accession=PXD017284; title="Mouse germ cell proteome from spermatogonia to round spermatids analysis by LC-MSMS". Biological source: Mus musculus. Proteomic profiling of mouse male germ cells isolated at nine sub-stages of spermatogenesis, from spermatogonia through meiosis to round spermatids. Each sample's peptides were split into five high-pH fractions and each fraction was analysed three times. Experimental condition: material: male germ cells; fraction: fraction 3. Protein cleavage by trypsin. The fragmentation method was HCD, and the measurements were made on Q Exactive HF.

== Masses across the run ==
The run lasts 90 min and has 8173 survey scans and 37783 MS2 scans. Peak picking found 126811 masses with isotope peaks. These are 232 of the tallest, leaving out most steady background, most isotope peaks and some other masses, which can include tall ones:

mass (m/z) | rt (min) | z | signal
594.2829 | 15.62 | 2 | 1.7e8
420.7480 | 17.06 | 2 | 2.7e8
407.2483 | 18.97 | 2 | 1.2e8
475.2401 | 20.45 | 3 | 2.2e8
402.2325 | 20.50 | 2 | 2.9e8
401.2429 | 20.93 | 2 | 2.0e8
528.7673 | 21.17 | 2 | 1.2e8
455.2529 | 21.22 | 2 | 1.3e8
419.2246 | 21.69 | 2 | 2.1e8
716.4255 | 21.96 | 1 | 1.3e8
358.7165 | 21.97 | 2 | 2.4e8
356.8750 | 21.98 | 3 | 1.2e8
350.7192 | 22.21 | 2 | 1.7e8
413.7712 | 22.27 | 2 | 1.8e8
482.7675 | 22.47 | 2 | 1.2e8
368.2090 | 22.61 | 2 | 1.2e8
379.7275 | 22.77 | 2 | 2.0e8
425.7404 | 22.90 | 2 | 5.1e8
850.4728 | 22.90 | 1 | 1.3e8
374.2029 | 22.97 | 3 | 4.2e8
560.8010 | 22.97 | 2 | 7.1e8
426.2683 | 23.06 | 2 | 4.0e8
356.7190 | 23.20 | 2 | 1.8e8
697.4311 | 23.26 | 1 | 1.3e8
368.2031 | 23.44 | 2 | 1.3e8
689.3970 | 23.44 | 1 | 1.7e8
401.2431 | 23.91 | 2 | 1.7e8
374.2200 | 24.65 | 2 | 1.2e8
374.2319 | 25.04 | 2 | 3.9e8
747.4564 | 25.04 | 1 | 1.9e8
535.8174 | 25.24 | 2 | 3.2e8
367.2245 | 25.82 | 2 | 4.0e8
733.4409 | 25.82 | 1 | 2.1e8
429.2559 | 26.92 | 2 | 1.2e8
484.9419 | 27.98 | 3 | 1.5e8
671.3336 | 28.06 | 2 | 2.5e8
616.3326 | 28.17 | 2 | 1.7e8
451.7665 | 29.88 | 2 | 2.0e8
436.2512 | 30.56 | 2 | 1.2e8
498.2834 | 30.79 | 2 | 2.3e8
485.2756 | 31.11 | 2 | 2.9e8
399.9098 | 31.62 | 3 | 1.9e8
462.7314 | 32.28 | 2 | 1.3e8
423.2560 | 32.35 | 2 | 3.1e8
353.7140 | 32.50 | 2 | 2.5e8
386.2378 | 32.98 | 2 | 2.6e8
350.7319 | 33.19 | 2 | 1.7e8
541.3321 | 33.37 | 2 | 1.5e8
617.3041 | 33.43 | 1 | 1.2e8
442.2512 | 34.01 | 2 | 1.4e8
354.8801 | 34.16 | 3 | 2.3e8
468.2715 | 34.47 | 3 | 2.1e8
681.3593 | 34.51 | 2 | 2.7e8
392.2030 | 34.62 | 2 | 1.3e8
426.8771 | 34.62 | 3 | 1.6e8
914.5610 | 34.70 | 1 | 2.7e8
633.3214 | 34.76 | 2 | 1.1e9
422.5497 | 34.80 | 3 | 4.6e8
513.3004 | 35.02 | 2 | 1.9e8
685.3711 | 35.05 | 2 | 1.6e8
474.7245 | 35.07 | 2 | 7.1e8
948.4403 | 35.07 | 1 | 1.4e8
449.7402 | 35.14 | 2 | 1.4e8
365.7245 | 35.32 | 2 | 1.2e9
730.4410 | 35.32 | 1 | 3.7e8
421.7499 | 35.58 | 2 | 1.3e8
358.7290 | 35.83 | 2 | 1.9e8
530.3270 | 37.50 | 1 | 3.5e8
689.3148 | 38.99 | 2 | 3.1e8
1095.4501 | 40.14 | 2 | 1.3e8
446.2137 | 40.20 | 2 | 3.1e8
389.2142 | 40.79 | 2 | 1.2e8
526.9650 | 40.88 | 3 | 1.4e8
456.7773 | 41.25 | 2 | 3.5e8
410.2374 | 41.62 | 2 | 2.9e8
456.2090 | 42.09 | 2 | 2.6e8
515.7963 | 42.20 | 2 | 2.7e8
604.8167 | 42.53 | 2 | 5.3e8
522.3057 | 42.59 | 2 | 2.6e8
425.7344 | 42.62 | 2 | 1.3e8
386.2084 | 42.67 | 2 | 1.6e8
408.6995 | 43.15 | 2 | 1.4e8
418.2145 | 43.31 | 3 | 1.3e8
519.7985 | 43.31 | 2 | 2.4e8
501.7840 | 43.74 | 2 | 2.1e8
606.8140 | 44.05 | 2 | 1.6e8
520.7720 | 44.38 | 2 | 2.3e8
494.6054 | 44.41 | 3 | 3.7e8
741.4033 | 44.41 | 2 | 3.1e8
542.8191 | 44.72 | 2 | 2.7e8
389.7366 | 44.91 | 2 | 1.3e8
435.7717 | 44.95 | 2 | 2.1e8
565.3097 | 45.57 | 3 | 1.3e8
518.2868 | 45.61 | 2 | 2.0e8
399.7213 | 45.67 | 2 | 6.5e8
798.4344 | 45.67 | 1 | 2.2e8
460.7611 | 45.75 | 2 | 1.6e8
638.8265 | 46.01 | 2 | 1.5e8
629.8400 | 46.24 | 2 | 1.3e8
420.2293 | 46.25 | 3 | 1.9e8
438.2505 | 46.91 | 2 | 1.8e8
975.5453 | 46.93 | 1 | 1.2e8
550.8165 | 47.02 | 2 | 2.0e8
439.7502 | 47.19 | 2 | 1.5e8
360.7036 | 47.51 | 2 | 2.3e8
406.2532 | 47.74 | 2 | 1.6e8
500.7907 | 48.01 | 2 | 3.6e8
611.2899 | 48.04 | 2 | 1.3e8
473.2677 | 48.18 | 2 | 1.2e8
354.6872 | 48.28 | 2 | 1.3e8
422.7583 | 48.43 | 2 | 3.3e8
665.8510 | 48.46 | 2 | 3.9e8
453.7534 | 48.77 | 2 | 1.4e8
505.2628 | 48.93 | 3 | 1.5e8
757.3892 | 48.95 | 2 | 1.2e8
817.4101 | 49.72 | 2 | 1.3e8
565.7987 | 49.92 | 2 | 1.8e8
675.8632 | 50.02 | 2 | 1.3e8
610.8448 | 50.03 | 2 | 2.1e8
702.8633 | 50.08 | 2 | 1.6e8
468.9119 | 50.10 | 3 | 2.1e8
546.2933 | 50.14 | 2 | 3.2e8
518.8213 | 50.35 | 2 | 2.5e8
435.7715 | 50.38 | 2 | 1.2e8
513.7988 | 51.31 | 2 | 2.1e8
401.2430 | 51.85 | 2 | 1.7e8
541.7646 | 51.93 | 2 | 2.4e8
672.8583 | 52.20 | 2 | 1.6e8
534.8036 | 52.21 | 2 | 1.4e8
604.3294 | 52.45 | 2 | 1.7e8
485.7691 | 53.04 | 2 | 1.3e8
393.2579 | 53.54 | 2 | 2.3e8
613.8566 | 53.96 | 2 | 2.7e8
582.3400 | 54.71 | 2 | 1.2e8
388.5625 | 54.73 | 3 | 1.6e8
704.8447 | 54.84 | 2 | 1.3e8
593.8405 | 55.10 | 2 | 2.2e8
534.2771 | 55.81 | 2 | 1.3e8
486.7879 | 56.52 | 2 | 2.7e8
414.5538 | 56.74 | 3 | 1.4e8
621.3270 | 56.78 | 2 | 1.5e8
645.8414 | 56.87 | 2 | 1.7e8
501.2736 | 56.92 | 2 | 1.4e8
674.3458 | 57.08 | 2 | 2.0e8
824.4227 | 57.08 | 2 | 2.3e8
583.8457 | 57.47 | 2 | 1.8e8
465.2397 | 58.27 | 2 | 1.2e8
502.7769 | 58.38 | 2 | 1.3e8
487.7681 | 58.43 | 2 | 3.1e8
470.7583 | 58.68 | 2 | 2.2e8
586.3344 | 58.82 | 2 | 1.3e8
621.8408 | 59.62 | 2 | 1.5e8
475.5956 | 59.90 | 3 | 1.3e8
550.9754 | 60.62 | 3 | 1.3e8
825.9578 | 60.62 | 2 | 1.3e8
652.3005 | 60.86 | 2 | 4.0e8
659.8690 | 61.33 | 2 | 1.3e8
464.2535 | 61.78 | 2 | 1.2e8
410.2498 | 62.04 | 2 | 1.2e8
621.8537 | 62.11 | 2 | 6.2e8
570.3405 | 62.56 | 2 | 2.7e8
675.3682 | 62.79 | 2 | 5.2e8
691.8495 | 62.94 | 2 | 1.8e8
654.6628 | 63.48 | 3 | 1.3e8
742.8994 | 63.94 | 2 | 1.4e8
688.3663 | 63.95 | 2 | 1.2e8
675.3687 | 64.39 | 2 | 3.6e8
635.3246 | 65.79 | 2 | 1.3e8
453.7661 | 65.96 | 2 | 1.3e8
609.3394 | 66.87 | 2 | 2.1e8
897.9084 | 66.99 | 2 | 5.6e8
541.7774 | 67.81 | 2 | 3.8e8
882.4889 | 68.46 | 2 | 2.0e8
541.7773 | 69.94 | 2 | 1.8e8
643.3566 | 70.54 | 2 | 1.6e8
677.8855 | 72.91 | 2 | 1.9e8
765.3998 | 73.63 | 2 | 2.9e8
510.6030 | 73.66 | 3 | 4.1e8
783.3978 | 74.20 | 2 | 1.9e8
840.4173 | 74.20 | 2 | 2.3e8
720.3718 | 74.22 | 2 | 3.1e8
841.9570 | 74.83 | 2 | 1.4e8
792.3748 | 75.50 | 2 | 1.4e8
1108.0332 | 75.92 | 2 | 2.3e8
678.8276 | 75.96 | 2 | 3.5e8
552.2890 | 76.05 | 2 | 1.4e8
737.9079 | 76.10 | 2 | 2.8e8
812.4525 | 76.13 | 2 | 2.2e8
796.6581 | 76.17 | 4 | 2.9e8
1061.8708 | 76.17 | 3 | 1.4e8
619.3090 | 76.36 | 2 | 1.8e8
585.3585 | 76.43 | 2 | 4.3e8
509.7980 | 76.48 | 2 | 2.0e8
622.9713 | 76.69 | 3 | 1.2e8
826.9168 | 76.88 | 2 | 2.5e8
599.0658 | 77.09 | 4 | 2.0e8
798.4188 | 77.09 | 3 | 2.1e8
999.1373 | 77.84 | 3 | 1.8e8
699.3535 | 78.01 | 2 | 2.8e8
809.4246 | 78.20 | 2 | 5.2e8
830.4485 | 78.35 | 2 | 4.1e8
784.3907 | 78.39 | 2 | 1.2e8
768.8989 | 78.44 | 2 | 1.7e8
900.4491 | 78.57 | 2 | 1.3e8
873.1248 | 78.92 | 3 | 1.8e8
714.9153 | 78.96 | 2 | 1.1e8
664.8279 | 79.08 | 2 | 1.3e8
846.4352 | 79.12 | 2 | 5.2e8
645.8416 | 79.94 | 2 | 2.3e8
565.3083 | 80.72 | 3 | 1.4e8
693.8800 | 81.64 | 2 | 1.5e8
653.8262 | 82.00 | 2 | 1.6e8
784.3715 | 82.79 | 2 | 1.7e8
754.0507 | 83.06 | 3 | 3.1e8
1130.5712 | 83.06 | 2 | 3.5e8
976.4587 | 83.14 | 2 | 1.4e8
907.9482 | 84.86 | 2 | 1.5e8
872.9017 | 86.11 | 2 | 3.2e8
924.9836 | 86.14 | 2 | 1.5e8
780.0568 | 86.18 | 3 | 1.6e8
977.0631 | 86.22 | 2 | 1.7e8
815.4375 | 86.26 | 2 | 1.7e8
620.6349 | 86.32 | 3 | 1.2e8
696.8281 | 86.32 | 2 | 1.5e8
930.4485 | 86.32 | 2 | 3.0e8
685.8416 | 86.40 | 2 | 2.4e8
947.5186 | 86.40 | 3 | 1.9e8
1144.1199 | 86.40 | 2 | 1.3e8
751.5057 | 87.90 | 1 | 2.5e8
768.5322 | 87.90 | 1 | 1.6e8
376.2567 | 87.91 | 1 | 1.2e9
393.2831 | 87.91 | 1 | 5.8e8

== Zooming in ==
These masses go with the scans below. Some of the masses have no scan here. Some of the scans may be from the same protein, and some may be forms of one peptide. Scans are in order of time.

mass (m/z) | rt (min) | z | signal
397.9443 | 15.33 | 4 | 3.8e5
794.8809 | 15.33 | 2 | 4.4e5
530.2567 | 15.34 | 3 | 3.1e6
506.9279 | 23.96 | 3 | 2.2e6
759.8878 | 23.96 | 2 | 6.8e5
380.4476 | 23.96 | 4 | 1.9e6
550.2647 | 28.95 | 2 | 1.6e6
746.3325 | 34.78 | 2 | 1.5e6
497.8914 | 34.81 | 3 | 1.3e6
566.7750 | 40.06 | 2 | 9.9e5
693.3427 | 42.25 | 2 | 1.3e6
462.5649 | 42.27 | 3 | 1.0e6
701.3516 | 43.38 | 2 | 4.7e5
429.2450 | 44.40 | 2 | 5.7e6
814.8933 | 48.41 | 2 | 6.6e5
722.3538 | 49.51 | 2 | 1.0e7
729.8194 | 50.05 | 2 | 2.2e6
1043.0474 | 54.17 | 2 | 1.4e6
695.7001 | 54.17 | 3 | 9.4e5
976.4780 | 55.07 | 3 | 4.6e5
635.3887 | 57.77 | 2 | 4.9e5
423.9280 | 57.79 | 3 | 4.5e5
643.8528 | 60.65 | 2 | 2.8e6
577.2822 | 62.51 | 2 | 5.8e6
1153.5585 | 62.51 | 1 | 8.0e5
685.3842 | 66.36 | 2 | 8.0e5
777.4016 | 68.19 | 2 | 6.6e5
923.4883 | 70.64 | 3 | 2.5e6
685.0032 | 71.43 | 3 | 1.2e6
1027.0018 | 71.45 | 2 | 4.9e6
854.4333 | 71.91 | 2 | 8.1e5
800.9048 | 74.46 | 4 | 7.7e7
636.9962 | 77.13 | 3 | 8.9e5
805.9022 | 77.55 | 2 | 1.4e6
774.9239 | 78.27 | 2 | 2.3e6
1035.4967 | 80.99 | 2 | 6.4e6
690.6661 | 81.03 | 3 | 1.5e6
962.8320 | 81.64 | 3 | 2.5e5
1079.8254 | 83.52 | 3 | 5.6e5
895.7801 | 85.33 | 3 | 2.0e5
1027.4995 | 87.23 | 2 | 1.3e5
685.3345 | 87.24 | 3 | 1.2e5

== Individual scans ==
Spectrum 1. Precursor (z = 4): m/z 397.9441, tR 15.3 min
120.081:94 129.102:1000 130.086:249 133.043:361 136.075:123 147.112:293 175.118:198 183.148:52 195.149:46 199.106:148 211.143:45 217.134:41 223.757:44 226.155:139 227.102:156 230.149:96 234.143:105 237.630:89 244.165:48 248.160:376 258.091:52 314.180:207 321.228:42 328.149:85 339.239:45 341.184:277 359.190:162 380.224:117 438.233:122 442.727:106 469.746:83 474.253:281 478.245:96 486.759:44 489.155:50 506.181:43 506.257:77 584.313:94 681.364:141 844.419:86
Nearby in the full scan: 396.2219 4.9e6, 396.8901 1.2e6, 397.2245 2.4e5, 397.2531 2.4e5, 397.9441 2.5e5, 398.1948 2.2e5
Peak assignments: 147.112 y1 +K, 248.160 y2 +T, 474.253 y4 +PE, 237.630 y4(2+), 226.155 b2 +KP, 339.239 b3 +L, 442.727 b7(2+), 478.245 b8(2+) +A, 129.102 y1-H2O, 130.086 y1-NH3, 230.149 y2-H2O, 359.190 y3-H2O, 321.228 b3-H2O, 328.149 int PET, 489.155 int PC[+57.0215]C[+57.0215]A, 133.043 C(cam) immonium
Matches: {"KPLKPC[+57.0215]C[+57.0215]AC[+57.0215]PETK": "very high"}

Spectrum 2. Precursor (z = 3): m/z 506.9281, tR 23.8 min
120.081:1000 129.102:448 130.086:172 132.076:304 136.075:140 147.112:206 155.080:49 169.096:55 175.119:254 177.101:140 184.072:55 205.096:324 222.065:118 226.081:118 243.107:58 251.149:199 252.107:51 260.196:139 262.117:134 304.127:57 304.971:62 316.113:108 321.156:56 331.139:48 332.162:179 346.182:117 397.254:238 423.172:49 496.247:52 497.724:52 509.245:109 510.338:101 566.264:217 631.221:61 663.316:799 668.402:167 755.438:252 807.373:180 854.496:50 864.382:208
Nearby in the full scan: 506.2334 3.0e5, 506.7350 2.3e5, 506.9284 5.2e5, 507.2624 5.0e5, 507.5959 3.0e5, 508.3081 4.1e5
Peak assignments: 147.112 y1 +K, 260.196 y2 +L, 397.254 y3 +H, 510.338 y4 +I, 668.402 y6 +SA, 755.438 y7 +S, 243.107 b2 +NQ, 129.102 y1-H2O, 130.086 y1-NH3, 226.081 b2-NH3, 423.172 int GNHN
Matches: {"NQGNHNVSSAIHLK": "very high"}

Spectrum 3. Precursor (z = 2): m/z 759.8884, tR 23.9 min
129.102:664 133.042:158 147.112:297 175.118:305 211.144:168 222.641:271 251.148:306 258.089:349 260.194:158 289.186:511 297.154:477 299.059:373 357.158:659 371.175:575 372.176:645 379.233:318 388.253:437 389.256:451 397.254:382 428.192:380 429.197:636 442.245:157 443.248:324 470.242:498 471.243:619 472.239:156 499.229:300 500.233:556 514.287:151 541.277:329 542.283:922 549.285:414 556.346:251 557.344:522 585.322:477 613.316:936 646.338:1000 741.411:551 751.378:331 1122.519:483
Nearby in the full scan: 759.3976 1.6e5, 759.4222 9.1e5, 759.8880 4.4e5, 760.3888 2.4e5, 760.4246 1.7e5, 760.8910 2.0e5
Same neutral mass as scan 2, at another charge and at about the same time. Recurring here: that scan's y1, y2 and y3.
Peak assignments: 147.112 y1 +K, 260.194 y2 +L, 397.254 y3 +H, 1122.519 b11, 129.102 y1-H2O, 751.378 precursor-NH3(2+)
Matches: {"NQGNHNVSSAIHLK": "low"}

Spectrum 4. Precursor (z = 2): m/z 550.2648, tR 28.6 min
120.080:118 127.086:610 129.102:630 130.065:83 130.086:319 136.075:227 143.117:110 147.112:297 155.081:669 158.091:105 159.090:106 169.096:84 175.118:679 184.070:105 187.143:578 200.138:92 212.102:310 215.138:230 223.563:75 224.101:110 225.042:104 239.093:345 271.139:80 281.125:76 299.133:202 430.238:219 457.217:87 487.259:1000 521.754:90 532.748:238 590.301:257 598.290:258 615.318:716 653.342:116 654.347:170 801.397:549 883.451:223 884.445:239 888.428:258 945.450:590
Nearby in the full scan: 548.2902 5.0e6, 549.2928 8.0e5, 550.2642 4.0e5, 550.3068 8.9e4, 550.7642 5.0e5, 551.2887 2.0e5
Peak assignments: 175.118 y1 +R, 430.238 y4 +PSA, 487.259 y5 +G, 615.318 y6 +Q, 801.397 y7 +W, 888.428 y8 +S, 945.450 y9 +G, 521.754 y10(2+) +P, 155.081 b2 +GP, 212.102 b3 +G, 299.133 b4 +S, 158.091 y1-NH3, 598.290 y6-NH3, 281.125 b4-H2O, 127.086 a2, 271.139 a4, 159.090 W immonium
Matches: {"GPGSWQGPSAR": "very high"}

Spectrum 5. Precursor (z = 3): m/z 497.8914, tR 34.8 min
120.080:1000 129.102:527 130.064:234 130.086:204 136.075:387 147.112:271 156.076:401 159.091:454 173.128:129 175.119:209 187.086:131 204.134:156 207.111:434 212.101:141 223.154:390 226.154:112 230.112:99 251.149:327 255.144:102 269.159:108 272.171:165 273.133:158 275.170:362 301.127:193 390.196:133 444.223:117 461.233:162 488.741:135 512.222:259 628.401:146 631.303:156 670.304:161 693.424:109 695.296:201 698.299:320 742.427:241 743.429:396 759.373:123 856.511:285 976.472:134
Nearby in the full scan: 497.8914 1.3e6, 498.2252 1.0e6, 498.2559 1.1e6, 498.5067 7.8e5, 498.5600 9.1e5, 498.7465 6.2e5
Peak assignments: 147.112 y1 +K, 204.134 y2 +G, 275.170 y3 +A, 390.196 y4 +N[+0.9840], 461.233 y5 +A, 695.296 y7 +SM[+15.9949], 301.127 b2 +HY, 512.222 b5 +GPG, 698.299 b6 +W, 129.102 y1-H2O, 130.086 y1-NH3, 187.086 y4-NH3(2+), 631.303 y7-CH4SO, 273.133 a2, 670.304 a6, 212.101 int GPG, 136.075 Y immonium, 159.091 W immonium
Matches: {"HYGPGWVSM[+15.9949]AN[+0.9840]AGK": "very high"}

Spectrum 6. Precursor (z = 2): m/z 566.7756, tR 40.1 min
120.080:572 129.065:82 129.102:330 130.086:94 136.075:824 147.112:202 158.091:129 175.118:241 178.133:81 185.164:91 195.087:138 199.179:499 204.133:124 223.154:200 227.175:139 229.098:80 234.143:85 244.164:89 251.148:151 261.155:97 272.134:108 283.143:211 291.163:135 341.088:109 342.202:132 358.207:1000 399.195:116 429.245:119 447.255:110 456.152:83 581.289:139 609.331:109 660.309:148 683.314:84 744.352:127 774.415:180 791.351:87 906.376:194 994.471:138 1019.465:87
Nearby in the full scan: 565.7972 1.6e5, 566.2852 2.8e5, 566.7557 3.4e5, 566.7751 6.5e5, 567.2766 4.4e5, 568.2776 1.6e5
Peak assignments: 147.112 y1 +K, 204.133 y2 +G, 261.155 y3 +G, 358.207 y4 +P, 429.245 y5 +A, 660.309 y7 +C[+57.0215]A, 791.351 y8 +M, 906.376 y9 +D, 1019.465 y10 +L, 227.175 b2 +IL, 342.202 b3 +D, 129.102 y1-H2O, 130.086 y1-NH3, 199.179 a2
Matches: {"ILDMC[+57.0215]AAPGGK": "very high"}

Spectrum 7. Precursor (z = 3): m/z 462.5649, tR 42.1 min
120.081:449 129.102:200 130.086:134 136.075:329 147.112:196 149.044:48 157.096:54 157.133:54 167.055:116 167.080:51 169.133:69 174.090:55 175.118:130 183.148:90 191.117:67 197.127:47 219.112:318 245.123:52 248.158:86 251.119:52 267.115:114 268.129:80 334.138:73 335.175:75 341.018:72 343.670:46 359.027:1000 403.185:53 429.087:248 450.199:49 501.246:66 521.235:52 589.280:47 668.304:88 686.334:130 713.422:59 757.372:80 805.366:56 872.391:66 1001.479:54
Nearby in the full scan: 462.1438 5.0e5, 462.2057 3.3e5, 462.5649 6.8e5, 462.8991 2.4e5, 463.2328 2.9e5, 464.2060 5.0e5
Peak assignments: 147.112 y1 +K, 335.175 y3 +GM, 450.199 y4 +N[+0.9840], 521.235 y5 +A, 668.304 y6 +F, 805.366 y7 +H, 403.185 y7(2+), 1001.479 y9 +PV, 501.246 y9(2+), 197.127 b2 +VP, 129.102 y1-H2O, 130.086 y1-NH3, 169.133 a2, 334.138 int FAN[+0.9840], 120.081 F immonium
Matches: {"VPSTPVHFAN[+0.9840]GMK": "very high"}

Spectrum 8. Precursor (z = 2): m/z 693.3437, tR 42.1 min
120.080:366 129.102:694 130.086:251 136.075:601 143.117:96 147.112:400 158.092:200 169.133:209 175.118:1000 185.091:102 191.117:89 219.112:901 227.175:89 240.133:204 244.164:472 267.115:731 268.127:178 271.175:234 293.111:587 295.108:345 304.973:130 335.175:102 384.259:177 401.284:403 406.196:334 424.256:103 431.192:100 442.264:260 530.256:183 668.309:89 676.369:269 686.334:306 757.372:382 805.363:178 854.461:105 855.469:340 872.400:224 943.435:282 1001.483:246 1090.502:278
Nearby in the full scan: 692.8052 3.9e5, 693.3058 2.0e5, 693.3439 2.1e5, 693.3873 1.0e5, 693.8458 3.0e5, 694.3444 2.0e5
Same neutral mass as scan 7, in a different charge state and at about the same time. Recurring here: that scan's y1, y3, y6, y7 and y9.
Peak assignments: 147.112 y1 +K, 335.175 y3 +GM, 668.309 y6 +FAN[+0.9840], 805.363 y7 +H, 1001.483 y9 +PV, 129.102 y1-H2O, 130.086 y1-NH3, 169.133 a2, 120.080 F immonium
Matches: {"VPSTPVHFAN[+0.9840]GMK": "moderate"}

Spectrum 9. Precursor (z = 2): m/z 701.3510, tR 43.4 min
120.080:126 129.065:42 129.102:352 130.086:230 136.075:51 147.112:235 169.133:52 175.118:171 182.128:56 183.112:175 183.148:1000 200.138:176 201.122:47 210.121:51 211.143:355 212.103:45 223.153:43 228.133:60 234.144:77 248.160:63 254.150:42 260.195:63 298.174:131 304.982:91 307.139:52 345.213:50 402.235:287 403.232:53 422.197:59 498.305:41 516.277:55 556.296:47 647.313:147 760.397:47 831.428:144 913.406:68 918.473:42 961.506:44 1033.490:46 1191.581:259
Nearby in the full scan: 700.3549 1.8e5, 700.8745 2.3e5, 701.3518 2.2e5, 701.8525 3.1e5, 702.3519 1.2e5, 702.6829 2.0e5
Peak assignments: 147.112 y1 +K, 234.144 y2 +S, 402.235 y4 +PA, 516.277 y5 +N, 647.313 y6 +M, 760.397 y7 +I, 831.428 y8 +A, 918.473 y9 +S, 1033.490 y10 +D, 1191.581 y12 +SA, 211.143 b2 +PI, 298.174 b3 +S, 129.102 y1-H2O, 130.086 y1-NH3, 183.148 a2, 183.112 int IS-H2O, 201.122 int IS, 212.103 int NP
Matches: {"PISADSAIMNPASK": "very high"}

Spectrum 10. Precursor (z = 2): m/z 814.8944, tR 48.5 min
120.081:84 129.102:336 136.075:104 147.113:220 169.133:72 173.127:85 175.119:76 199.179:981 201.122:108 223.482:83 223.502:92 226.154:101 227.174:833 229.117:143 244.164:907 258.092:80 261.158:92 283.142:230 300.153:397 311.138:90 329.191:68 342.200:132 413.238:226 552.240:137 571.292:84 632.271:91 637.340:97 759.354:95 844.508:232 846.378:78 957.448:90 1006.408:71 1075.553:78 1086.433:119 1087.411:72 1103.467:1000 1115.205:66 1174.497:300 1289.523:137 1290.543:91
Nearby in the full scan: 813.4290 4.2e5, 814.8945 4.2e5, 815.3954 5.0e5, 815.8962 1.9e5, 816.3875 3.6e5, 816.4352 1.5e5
Peak assignments: 571.292 y5, 759.354 y7 +GM, 846.378 y8 +S, 1006.408 y9 +C[+57.0215], 1103.467 y10 +P, 552.240 y10(2+), 1174.497 y11 +A, 1289.523 y12 +D, 227.174 b2 +II, 1086.433 y10-NH3, 199.179 a2, 201.122 int LD-CO, 229.117 int LD, 258.092 int PC[+57.0215], 300.153 int LDA, 342.200 int ILD, 413.238 int ILDA
Matches: {"IILDAPC[+57.0215]SGMGQRPN": "very high"}

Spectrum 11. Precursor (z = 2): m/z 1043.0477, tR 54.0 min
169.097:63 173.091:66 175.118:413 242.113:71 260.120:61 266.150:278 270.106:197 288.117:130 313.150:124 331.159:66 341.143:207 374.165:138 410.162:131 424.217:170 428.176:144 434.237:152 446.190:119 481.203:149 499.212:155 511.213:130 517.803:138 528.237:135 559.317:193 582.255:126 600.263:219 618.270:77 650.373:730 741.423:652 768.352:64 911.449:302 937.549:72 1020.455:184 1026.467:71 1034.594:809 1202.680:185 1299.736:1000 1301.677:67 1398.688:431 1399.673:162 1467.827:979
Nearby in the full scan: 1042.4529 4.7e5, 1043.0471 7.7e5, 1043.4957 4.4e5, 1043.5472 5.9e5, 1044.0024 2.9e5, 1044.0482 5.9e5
Peak assignments: 175.118 y1 +R, 741.423 y7, 937.549 y9 +PV, 1034.594 y10 +P, 1202.680 y12 +PA, 1299.736 y13 +P, 650.373 y13(2+), 1467.827 y15 +PA, 288.117 b3 +DAT, 446.190 b5 +AS, 618.270 b7 +AT, 270.106 b3-H2O, 341.143 b4-H2O, 428.176 b5-H2O, 499.212 b6-H2O, 600.263 b7-H2O, 768.352 b9-H2O, 260.120 a3, 169.097 int PA, 173.091 int AT, 266.150 int PAP, 331.159 int ATAS, 434.237 int PAPPA
Matches: {"DATASATPAPPAPPVPPVSSVR": "high"}

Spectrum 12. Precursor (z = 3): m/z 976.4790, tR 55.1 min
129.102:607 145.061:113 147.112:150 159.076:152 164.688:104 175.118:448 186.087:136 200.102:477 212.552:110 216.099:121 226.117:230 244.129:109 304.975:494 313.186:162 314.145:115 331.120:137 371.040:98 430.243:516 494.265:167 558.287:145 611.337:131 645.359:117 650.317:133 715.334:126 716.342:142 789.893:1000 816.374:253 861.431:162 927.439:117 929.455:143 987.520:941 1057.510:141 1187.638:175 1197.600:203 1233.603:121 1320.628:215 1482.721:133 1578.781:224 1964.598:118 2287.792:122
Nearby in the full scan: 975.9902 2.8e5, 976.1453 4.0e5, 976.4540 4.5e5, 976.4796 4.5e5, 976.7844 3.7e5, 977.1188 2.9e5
Peak assignments: 147.112 y1 +K, 430.243 y3 +PW, 987.520 y9, 494.265 y9(2+), 1320.628 y12 +SDM, 129.102 y1-H2O, 313.186 int SKP, 314.145 int GQQ, 558.287 int PGSTSK
Matches: {"KQYILEESTLSGQQSDMPGSTSKPWK isolated at M+2": "low"}

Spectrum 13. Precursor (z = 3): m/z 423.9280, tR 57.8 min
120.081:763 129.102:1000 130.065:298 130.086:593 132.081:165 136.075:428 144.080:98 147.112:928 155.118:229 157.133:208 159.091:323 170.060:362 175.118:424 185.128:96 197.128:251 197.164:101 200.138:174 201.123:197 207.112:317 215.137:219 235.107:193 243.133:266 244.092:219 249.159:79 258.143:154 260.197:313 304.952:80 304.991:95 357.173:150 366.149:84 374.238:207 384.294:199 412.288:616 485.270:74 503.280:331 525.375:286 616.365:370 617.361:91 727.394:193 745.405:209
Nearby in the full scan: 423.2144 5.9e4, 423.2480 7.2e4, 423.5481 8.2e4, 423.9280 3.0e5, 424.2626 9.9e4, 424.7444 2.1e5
Peak assignments: 147.112 y1 +K, 260.197 y2 +L, 374.238 y3 +N, 503.280 y4 +E, 616.365 y5 +L, 745.405 y6 +E, 412.288 b4, 525.375 b5 +I, 129.102 y1-H2O, 130.086 y1-NH3, 485.270 y4-H2O, 727.394 y6-H2O, 384.294 a4, 357.173 int LEN
Matches: {"KVLAIELENLK": "very high"}

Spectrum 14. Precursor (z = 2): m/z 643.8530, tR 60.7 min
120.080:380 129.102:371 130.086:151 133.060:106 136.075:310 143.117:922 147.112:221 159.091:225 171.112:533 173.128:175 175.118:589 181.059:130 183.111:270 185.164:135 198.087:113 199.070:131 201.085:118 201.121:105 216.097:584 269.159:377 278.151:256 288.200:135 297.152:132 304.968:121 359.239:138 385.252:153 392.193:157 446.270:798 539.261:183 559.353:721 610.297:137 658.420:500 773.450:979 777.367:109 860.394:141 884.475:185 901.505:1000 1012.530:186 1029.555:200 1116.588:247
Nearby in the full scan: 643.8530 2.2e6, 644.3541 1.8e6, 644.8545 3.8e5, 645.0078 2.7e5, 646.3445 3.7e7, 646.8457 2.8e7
Peak assignments: 175.118 y1 +R, 288.200 y2 +L, 359.239 y3 +A, 446.270 y4 +S, 559.353 y5 +I, 658.420 y6 +V, 773.450 y7 +D, 901.505 y8 +Q, 1029.555 y9 +Q, 1116.588 y10 +S, 171.112 b2 +GL, 884.475 y8-NH3, 1012.530 y9-NH3, 143.117 a2, 173.128 int LS-CO, 183.111 int LS-H2O, 198.087 int SQ-H2O, 201.121 int LS, 216.097 int SQ
Matches: {"GLSQQDVISALR": "very high"}

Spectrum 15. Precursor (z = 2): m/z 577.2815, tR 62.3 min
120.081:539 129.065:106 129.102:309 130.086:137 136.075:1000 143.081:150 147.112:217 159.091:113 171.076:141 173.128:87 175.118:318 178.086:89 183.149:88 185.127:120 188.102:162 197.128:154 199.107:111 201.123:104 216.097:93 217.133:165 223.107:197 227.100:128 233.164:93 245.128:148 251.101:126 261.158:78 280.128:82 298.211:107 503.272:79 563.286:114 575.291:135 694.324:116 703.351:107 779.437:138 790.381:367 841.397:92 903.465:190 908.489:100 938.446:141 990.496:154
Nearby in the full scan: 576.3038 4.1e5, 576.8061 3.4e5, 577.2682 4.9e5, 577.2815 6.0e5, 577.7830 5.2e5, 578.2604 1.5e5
Peak assignments: 175.118 y1 +R, 575.291 y4 +WVD, 703.351 y5 +Q, 790.381 y6 +S, 903.465 y7 +L, 990.496 y8 +S, 251.101 b2 +YS, 223.107 a2, 136.075 Y immonium, 159.091 W immonium
Matches: {"YSLSQWVDR": "very high"}
Likely also present: NTPFMGIMDK (2+, m/z 577.27): 147.112 y1, 216.097 b2, 563.286 y5, 694.324 y6, 841.397 y7, 938.446 y8

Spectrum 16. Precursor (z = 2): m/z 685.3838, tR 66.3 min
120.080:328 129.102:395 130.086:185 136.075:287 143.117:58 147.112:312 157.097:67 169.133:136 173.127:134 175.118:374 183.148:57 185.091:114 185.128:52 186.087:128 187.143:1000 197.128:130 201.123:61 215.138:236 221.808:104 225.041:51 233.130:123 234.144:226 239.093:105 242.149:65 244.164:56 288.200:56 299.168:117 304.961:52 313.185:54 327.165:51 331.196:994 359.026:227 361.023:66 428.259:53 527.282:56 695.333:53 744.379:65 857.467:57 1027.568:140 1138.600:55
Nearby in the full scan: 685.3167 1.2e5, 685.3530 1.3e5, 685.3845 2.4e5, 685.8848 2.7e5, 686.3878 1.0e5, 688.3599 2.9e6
Peak assignments: 147.112 y1 +K, 234.144 y2 +S, 331.196 y3 +P, 744.379 y7, 857.467 y8 +L, 1027.568 y10 +GL, 215.138 b2 +TL, 129.102 y1-H2O, 130.086 y1-NH3, 313.185 y3-H2O, 1138.600 y11-NH3, 197.128 b2-H2O, 187.143 a2, 157.097 int PS-CO, 185.091 int PS, 186.087 int QG, 242.149 int LQ, 299.168 int LQG
Matches: {"TLQGLLDQGIPSK": "very high"}

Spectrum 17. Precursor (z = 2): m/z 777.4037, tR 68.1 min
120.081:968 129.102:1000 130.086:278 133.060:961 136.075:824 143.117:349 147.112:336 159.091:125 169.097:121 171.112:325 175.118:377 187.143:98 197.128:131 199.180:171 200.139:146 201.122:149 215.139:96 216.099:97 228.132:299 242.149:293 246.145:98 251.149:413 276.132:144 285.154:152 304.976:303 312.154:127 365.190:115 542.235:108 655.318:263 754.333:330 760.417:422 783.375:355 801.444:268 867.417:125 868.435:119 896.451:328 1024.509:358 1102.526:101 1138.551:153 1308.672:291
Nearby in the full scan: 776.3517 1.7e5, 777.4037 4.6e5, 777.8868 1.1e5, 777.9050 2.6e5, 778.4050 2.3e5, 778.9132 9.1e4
Peak assignments: 133.060 y1 +N, 246.145 y2 +I, 276.132 b2 +FQ, 542.235 b4 +EH, 655.318 b5 +L, 783.375 b6 +Q, 896.451 b7 +L, 1024.509 b8 +Q, 1138.551 b9 +N, 1308.672 b11 +LG, 228.132 y2-H2O, 285.154 y3-H2O, 120.081 F immonium
Matches: {"FQEHLQLQNLGIN": "very high"}

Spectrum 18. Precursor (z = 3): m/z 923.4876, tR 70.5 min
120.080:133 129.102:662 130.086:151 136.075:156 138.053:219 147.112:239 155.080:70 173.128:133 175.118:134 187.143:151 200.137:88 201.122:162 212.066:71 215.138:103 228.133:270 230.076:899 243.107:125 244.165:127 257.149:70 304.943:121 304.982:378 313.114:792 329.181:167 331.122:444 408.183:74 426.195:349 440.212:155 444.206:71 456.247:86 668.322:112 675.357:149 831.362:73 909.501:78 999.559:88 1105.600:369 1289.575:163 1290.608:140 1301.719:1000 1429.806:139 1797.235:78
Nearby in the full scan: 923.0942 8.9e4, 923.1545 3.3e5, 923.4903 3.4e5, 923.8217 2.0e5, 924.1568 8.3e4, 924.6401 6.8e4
Peak assignments: 147.112 y1 +K, 1301.719 y11, 1429.806 y12 +K, 999.559 y17(2+), 1105.600 y19(2+) +PD, 230.076 b2 +ND, 331.122 b3 +T, 444.206 b4 +L, 129.102 y1-H2O, 130.086 y1-NH3, 212.066 b2-H2O, 313.114 b3-H2O, 426.195 b4-H2O, 187.143 int TL-CO, 200.137 int LN-CO, 215.138 int TL, 228.133 int LN, 329.181 int TLN, 440.212 int LNPD, 668.322 int PDINID, 136.075 Y immonium
Matches: {"NDTLNPDINIDLKPTAVLRPYQEK isolated at M+1": "high"}

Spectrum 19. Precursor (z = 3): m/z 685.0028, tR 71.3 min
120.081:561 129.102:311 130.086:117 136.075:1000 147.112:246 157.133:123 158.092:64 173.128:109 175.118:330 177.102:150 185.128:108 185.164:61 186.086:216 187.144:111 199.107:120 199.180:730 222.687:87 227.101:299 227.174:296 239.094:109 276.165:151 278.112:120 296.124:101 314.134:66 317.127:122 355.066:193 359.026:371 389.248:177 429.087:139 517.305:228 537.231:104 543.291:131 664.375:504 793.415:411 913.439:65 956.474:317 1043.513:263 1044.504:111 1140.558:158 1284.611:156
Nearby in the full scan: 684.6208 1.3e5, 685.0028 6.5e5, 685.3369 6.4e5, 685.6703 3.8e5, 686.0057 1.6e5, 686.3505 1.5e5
Peak assignments: 175.118 y1 +R, 276.165 y2 +T, 389.248 y3 +L, 517.305 y4 +Q, 664.375 y5 +F, 793.415 y6 +E, 956.474 y7 +Y, 1043.513 y8 +S, 1140.558 y9 +P, 1284.611 y11 +SG, 227.174 b2 +LI, 543.291 b5 +ANM, 913.439 b9, 158.092 y1-NH3, 199.180 a2, 157.133 int IA-CO, 185.128 int IA, 186.086 int AN, 199.107 int PE-CO, 227.101 int PE, 296.124 int PES-H2O, 314.134 int PES, 317.127 int ANM, 120.081 F immonium, 136.075 Y immonium
Matches: {"LIANMPESGPSYEFQLTR": "very high"}

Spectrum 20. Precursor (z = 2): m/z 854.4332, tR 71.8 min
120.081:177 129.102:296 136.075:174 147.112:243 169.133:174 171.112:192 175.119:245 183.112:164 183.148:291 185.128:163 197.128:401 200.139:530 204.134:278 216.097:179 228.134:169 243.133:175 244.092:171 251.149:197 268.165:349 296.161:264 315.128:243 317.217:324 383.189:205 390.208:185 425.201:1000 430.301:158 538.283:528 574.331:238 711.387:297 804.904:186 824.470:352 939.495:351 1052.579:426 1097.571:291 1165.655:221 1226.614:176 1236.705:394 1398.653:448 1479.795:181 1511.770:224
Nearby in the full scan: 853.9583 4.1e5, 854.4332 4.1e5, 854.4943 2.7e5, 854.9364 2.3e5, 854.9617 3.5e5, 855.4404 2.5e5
Peak assignments: 175.119 y1 +R, 1097.571 y10, 1226.614 y11 +E, 1398.653 y13 +GD, 804.904 y15(2+) +PL, 197.128 b2 +VP, 169.133 a2, 244.092 int EGG, 268.165 int PLG, 383.189 int PLGD, 120.081 F immonium, 136.075 Y immonium
Matches: {"VPLGDEGGYINASFIR": "high"}

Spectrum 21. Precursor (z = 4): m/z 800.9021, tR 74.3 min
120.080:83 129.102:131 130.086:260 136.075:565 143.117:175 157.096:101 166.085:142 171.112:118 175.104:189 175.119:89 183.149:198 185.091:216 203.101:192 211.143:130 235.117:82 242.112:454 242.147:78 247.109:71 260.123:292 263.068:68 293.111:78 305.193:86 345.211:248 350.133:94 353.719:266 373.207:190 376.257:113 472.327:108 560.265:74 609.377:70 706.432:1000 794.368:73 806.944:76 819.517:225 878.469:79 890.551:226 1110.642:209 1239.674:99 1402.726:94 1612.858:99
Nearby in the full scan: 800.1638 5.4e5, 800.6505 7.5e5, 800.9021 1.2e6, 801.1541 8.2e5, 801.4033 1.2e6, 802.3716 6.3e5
Peak assignments: -
Matches: unidentified

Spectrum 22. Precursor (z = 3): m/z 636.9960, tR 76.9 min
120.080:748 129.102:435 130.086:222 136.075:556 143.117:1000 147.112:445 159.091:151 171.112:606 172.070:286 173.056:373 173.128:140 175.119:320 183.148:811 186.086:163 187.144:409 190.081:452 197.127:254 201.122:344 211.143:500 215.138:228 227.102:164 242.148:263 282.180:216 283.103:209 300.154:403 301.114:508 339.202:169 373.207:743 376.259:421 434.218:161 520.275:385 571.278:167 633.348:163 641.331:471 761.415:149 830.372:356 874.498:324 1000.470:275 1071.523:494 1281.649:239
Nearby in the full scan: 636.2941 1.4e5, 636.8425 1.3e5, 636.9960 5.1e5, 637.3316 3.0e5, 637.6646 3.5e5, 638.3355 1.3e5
Peak assignments: 147.112 y1 +K, 434.218 y4 +DAT, 571.278 y5 +H, 830.372 y7 +MQ, 1000.470 y9 +GI, 1071.523 y10 +A, 1281.649 y12 +PL, 641.331 y12(2+), 173.056 b2 +DG, 301.114 b3 +Q, 129.102 y1-H2O, 130.086 y1-NH3, 283.103 b3-H2O, 242.148 int LAG, 282.180 int PLA, 339.202 int PLAG
Matches: {"DGQLTLPLAGIMQHDATK": "very high"}

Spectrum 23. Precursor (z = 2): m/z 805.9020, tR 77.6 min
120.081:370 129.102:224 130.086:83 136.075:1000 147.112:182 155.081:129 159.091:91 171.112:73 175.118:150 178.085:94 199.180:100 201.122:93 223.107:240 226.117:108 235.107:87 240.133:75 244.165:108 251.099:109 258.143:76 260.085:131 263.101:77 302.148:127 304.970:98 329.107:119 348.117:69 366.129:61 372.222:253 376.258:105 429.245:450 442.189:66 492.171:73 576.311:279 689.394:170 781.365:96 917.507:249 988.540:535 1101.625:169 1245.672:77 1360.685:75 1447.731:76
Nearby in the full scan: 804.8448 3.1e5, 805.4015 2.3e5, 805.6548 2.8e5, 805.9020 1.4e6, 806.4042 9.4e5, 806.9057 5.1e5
Peak assignments: 147.112 y1 +K, 372.222 y3 +PQ, 429.245 y4 +G, 576.311 y5 +F, 689.394 y6 +I, 917.507 y8 +LD, 988.540 y9 +A, 1101.625 y10 +I, 1245.672 y12 +GS, 1360.685 y13 +D, 1447.731 y14 +S, 251.099 b2 +YS, 366.129 b3 +D, 129.102 y1-H2O, 130.086 y1-NH3, 258.143 y2-NH3, 348.117 b3-H2O, 492.171 b5-H2O, 223.107 a2, 155.081 int GP, 201.122 int SI, 226.117 int PQ, 260.085 int SDG, 302.148 int FGP, 120.081 F immonium, 136.075 Y immonium
Matches: {"YSDGSIALDIFGPQK": "very high"}

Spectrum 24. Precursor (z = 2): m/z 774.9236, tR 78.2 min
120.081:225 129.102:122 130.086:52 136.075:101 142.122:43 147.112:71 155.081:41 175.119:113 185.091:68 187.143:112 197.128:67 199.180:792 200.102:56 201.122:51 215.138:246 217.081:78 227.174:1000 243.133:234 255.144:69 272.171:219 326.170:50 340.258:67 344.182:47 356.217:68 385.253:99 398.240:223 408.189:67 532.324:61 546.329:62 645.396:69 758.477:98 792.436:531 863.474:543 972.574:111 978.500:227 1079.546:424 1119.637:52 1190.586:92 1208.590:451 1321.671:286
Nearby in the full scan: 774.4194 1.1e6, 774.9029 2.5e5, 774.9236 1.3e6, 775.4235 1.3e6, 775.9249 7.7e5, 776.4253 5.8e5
Peak assignments: -
Matches: unidentified

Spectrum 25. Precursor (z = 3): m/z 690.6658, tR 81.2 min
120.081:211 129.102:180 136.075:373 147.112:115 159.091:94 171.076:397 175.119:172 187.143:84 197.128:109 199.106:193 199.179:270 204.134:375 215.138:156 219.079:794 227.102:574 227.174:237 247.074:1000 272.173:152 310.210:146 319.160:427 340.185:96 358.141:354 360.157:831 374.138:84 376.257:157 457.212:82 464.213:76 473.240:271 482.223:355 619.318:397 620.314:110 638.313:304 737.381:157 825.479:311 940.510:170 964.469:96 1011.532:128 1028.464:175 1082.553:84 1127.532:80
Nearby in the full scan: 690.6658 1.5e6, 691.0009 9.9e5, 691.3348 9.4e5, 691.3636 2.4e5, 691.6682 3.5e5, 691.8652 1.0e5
Peak assignments: 147.112 y1 +K, 204.134 y2 +G, 319.160 y3 +N[+0.9840], 482.223 y4 +Y, 638.313 y6 +GV, 737.381 y7 +V, 1028.464 y10 +GSM[+15.9949], 1127.532 y11 +V, 247.074 b2 +DM, 360.157 b3 +I, 473.240 b4 +I, 129.102 y1-H2O, 464.213 y4-H2O, 964.469 y10-CH4SO, 219.079 a2, 199.106 int PE-CO, 199.179 int II-CO, 227.102 int PE, 227.174 int II, 340.185 int LPE, 358.141 int PEM, 457.212 int PEMV, 136.075 Y immonium
Matches: {"DMIILPEMVGSM[+15.9949]VGVYN[+0.9840]GK": "very high"}

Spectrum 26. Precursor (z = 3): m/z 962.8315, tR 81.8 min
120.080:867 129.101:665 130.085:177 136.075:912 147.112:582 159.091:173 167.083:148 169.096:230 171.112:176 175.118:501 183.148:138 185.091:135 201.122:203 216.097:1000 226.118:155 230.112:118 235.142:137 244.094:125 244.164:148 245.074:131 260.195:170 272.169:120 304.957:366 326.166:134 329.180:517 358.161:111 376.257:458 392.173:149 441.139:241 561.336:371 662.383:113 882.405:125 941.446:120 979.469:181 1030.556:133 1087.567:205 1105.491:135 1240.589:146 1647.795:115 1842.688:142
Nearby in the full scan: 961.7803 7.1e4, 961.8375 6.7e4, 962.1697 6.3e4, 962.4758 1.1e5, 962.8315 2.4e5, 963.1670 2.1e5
Peak assignments: 147.112 y1 +K, 260.195 y2 +L, 561.336 y5 +PGF, 662.383 y6 +T, 1030.556 y10, 1087.567 y11 +G, 216.097 b2 +SQ, 329.180 b3 +I, 129.101 y1-H2O, 130.085 y1-NH3, 169.096 int PA, 171.112 int LG, 201.122 int SL, 226.118 int PQ, 120.080 F immonium, 136.075 Y immonium
Matches: {"SQILPDIPQENSLYSLGPAAETPGFLK isolated at M+1": "high"}

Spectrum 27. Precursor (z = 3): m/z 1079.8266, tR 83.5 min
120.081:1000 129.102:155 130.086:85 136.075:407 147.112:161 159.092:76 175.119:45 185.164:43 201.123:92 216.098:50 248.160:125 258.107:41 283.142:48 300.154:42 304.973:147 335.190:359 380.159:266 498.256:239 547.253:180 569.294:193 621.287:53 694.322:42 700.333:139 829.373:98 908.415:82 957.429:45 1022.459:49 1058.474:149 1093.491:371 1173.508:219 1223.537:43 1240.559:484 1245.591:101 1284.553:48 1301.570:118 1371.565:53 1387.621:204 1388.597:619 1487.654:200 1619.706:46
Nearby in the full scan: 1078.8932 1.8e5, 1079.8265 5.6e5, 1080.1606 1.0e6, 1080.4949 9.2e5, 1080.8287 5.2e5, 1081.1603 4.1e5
Peak assignments: 147.112 y1 +K, 248.160 y2 +T, 335.190 y3 +S, 498.256 y4 +Y, 569.294 y5 +A, 700.333 y6 +M, 829.373 y7 +E, 957.429 y8 +Q, 1058.474 y9 +T, 1173.508 y10 +D, 1301.570 y11 +Q, 1388.597 y12 +S, 1487.654 y13 +V, 908.415 b8, 1022.459 b9 +N, 1093.491 b10 +A, 547.253 b10(2+), 1240.559 b11 +F, 1387.621 b12 +F, 694.322 b12(2+), 129.102 y1-H2O, 130.086 y1-NH3, 159.092 y3-H2O(2+), 1284.553 y11-NH3, 1371.565 y12-NH3, 1223.537 b11-NH3, 1619.706 b14-H2O, 201.123 int SL, 216.098 int SQ, 258.107 int QE, 300.154 int VAE, 120.081 F immonium, 136.075 Y immonium
Matches: {"KGMVAEEYNAFFYSLVSQDTQEMAYSTK": "very high"}

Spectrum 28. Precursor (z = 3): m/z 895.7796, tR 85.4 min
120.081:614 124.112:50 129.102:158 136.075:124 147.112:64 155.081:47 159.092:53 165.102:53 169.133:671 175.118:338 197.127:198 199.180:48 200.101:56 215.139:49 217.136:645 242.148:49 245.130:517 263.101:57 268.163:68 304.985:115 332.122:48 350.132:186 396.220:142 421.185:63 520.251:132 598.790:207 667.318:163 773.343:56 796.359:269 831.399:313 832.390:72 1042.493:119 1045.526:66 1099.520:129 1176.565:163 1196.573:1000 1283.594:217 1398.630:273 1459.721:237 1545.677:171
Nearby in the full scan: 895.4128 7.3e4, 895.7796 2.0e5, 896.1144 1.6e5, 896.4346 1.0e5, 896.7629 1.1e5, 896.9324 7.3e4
Peak assignments: 175.118 y1 +R, 1045.526 y8, 1176.565 y9 +M, 1459.721 y12 +PSV, 831.399 b7, 120.081 b2-H2O(2+), 268.163 int PVA, 396.220 int PVAQ, 159.092 W immonium
Matches: {"KQNSEMIPVAQPSVMDDIEVWLR": "low"}

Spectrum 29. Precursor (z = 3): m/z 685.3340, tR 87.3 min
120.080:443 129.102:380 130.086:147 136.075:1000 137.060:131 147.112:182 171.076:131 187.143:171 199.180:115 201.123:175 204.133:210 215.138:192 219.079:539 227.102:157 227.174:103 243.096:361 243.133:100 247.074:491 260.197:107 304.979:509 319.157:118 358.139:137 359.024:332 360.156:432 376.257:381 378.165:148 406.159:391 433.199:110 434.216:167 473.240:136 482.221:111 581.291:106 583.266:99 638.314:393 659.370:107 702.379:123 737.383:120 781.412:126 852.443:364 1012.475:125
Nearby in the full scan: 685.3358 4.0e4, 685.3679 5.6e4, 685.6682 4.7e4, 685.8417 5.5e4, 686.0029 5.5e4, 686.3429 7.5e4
Against scan 25, this peptide measures about 16.00 Da lighter. The peaks in common include scan 25's b3, b4, y1, y2, y3, y4, y6 and y7. Moved by the same mass: scan 25's y10 to 1012.475.
Peak assignments: 147.112 y1 +K, 204.133 y2 +G, 319.157 y3 +N[+0.9840], 482.221 y4 +Y, 581.291 y5 +V, 638.314 y6 +G, 737.383 y7 +V, 1012.475 y10 +GSM, 247.074 b2 +DM, 360.156 b3 +I, 473.240 b4 +I, 129.102 y1-H2O, 130.086 y1-NH3, 219.079 a2, 199.180 int II-CO, 227.102 int PE, 227.174 int II, 358.139 int PEM, 378.165 int VYN[+0.9840], 136.075 Y immonium
Matches: {"DMIILPEMVGSMVGVYN[+0.9840]GK": "very high"}

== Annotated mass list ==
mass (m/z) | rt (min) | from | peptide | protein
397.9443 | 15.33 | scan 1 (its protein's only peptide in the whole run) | KPLKPC[+57.0215]C[+57.0215]AC[+57.0215]PETK | Cox17 (rests on one peptide)
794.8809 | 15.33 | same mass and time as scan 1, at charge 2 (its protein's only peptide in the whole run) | KPLKPC[+57.0215]C[+57.0215]AC[+57.0215]PETK | Cox17 (rests on one peptide)
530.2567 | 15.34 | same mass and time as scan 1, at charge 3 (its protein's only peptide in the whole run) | KPLKPC[+57.0215]C[+57.0215]AC[+57.0215]PETK | Cox17 (rests on one peptide)
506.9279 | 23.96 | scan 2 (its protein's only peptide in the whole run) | NQGNHNVSSAIHLK | Mageb11 (rests on one peptide)
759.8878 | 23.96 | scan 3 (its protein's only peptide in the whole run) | NQGNHNVSSAIHLK (uncertain) | Mageb11, if the peptide is right (rests on one peptide)
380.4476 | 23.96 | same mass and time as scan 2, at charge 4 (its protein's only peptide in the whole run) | NQGNHNVSSAIHLK | Mageb11 (rests on one peptide)
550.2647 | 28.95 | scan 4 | GPGSWQGPSAR | Rnf25
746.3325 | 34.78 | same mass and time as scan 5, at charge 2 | HYGPGWVSM[+15.9949]AN[+0.9840]AGK | Ppib
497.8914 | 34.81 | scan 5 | HYGPGWVSM[+15.9949]AN[+0.9840]AGK | Ppib
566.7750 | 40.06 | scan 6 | ILDMC[+57.0215]AAPGGK | Nsun6
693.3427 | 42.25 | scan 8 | VPSTPVHFAN[+0.9840]GMK (uncertain) | Ptpn13, if the peptide is right
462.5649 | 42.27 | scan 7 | VPSTPVHFAN[+0.9840]GMK | Ptpn13
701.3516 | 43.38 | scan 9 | PISADSAIMNPASK | Cltc
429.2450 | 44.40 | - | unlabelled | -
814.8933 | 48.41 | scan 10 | IILDAPC[+57.0215]SGMGQRPN | Nsun6
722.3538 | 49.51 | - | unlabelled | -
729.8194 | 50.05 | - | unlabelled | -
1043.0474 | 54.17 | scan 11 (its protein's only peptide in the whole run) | DATASATPAPPAPPVPPVSSVR | Jmy (rests on one peptide)
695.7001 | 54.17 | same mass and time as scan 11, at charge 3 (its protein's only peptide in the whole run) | DATASATPAPPAPPVPPVSSVR | Jmy (rests on one peptide)
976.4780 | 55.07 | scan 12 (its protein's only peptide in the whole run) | KQYILEESTLSGQQSDMPGSTSKPWK isolated at M+2 (uncertain) | Mlh1, if the peptide is right (rests on one peptide)
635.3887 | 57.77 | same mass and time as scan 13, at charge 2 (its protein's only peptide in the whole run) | KVLAIELENLK | Shtn1 (rests on one peptide)
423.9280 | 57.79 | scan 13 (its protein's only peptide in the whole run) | KVLAIELENLK | Shtn1 (rests on one peptide)
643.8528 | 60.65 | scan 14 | GLSQQDVISALR | Ptpn13
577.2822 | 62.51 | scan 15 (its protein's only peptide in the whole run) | YSLSQWVDR | S100pbp (rests on one peptide)
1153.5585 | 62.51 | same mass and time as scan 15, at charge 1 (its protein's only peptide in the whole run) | YSLSQWVDR | S100pbp (rests on one peptide)
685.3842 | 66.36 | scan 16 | TLQGLLDQGIPSK | Ptpn13
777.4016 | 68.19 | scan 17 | FQEHLQLQNLGIN | Cltc
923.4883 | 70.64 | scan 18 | NDTLNPDINIDLKPTAVLRPYQEK isolated at M+1 | Ercc3
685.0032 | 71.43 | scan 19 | LIANMPESGPSYEFQLTR | Ero1a
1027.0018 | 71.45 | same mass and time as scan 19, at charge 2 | LIANMPESGPSYEFQLTR | Ero1a
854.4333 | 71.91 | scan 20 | VPLGDEGGYINASFIR | Ptpn13
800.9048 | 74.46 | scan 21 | unlabelled | -
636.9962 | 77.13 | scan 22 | DGQLTLPLAGIMQHDATK | Taf1
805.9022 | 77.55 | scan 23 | YSDGSIALDIFGPQK | Ptpn13
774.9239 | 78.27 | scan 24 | unlabelled | -
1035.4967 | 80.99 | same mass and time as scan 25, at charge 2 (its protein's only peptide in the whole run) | DMIILPEMVGSM[+15.9949]VGVYN[+0.9840]GK | Rps15 (rests on one peptide)
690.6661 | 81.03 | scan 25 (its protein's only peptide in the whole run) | DMIILPEMVGSM[+15.9949]VGVYN[+0.9840]GK | Rps15 (rests on one peptide)
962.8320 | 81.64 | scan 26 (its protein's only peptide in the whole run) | SQILPDIPQENSLYSLGPAAETPGFLK isolated at M+1 | S100pbp (rests on one peptide)
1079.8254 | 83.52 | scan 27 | KGMVAEEYNAFFYSLVSQDTQEMAYSTK | Ercc3
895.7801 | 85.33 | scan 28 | KQNSEMIPVAQPSVMDDIEVWLR (uncertain) | Tom1l2, if the peptide is right
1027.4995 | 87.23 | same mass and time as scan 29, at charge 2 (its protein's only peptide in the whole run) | DMIILPEMVGSMVGVYN[+0.9840]GK | Rps15 (rests on one peptide)
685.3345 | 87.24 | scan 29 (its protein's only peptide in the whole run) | DMIILPEMVGSMVGVYN[+0.9840]GK | Rps15 (rests on one peptide)

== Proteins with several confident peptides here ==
- Scans 6 and 10: 2 peptides of tRNA (cytosine(72)-C(5))-methyltransferase NSUN6 (Nsun6, Q7TS68). These scans cover residues 238-248 and 320-334 of its 476 residues.
- Scans 7, 14, 16, 20 and 23: 5 peptides of Tyrosine-protein phosphatase non-receptor type 13 (Ptpn13, Q64512). These scans cover residues 339-353, 1176-1188, 1554-1565, 2170-2182 and 2221-2236 of its 2453 residues. Scan 8 may belong here too.
- Scans 9 and 17: 2 peptides of Clathrin heavy chain 1 (Cltc, Q68FD5). These scans cover residues 9-21 and 65-78 of its 1675 residues.
- Scans 15 and 26: 2 peptides of S100P-binding protein (S100pbp, Q9D5K4). These scans cover residues 77-103 and 363-371 of its 396 residues.
- Scans 18 and 27: 2 peptides of General transcription and DNA repair factor IIH helicase/translocase subunit XPB (Ercc3, P49135). These scans cover residues 300-323 and 649-676 of its 783 residues.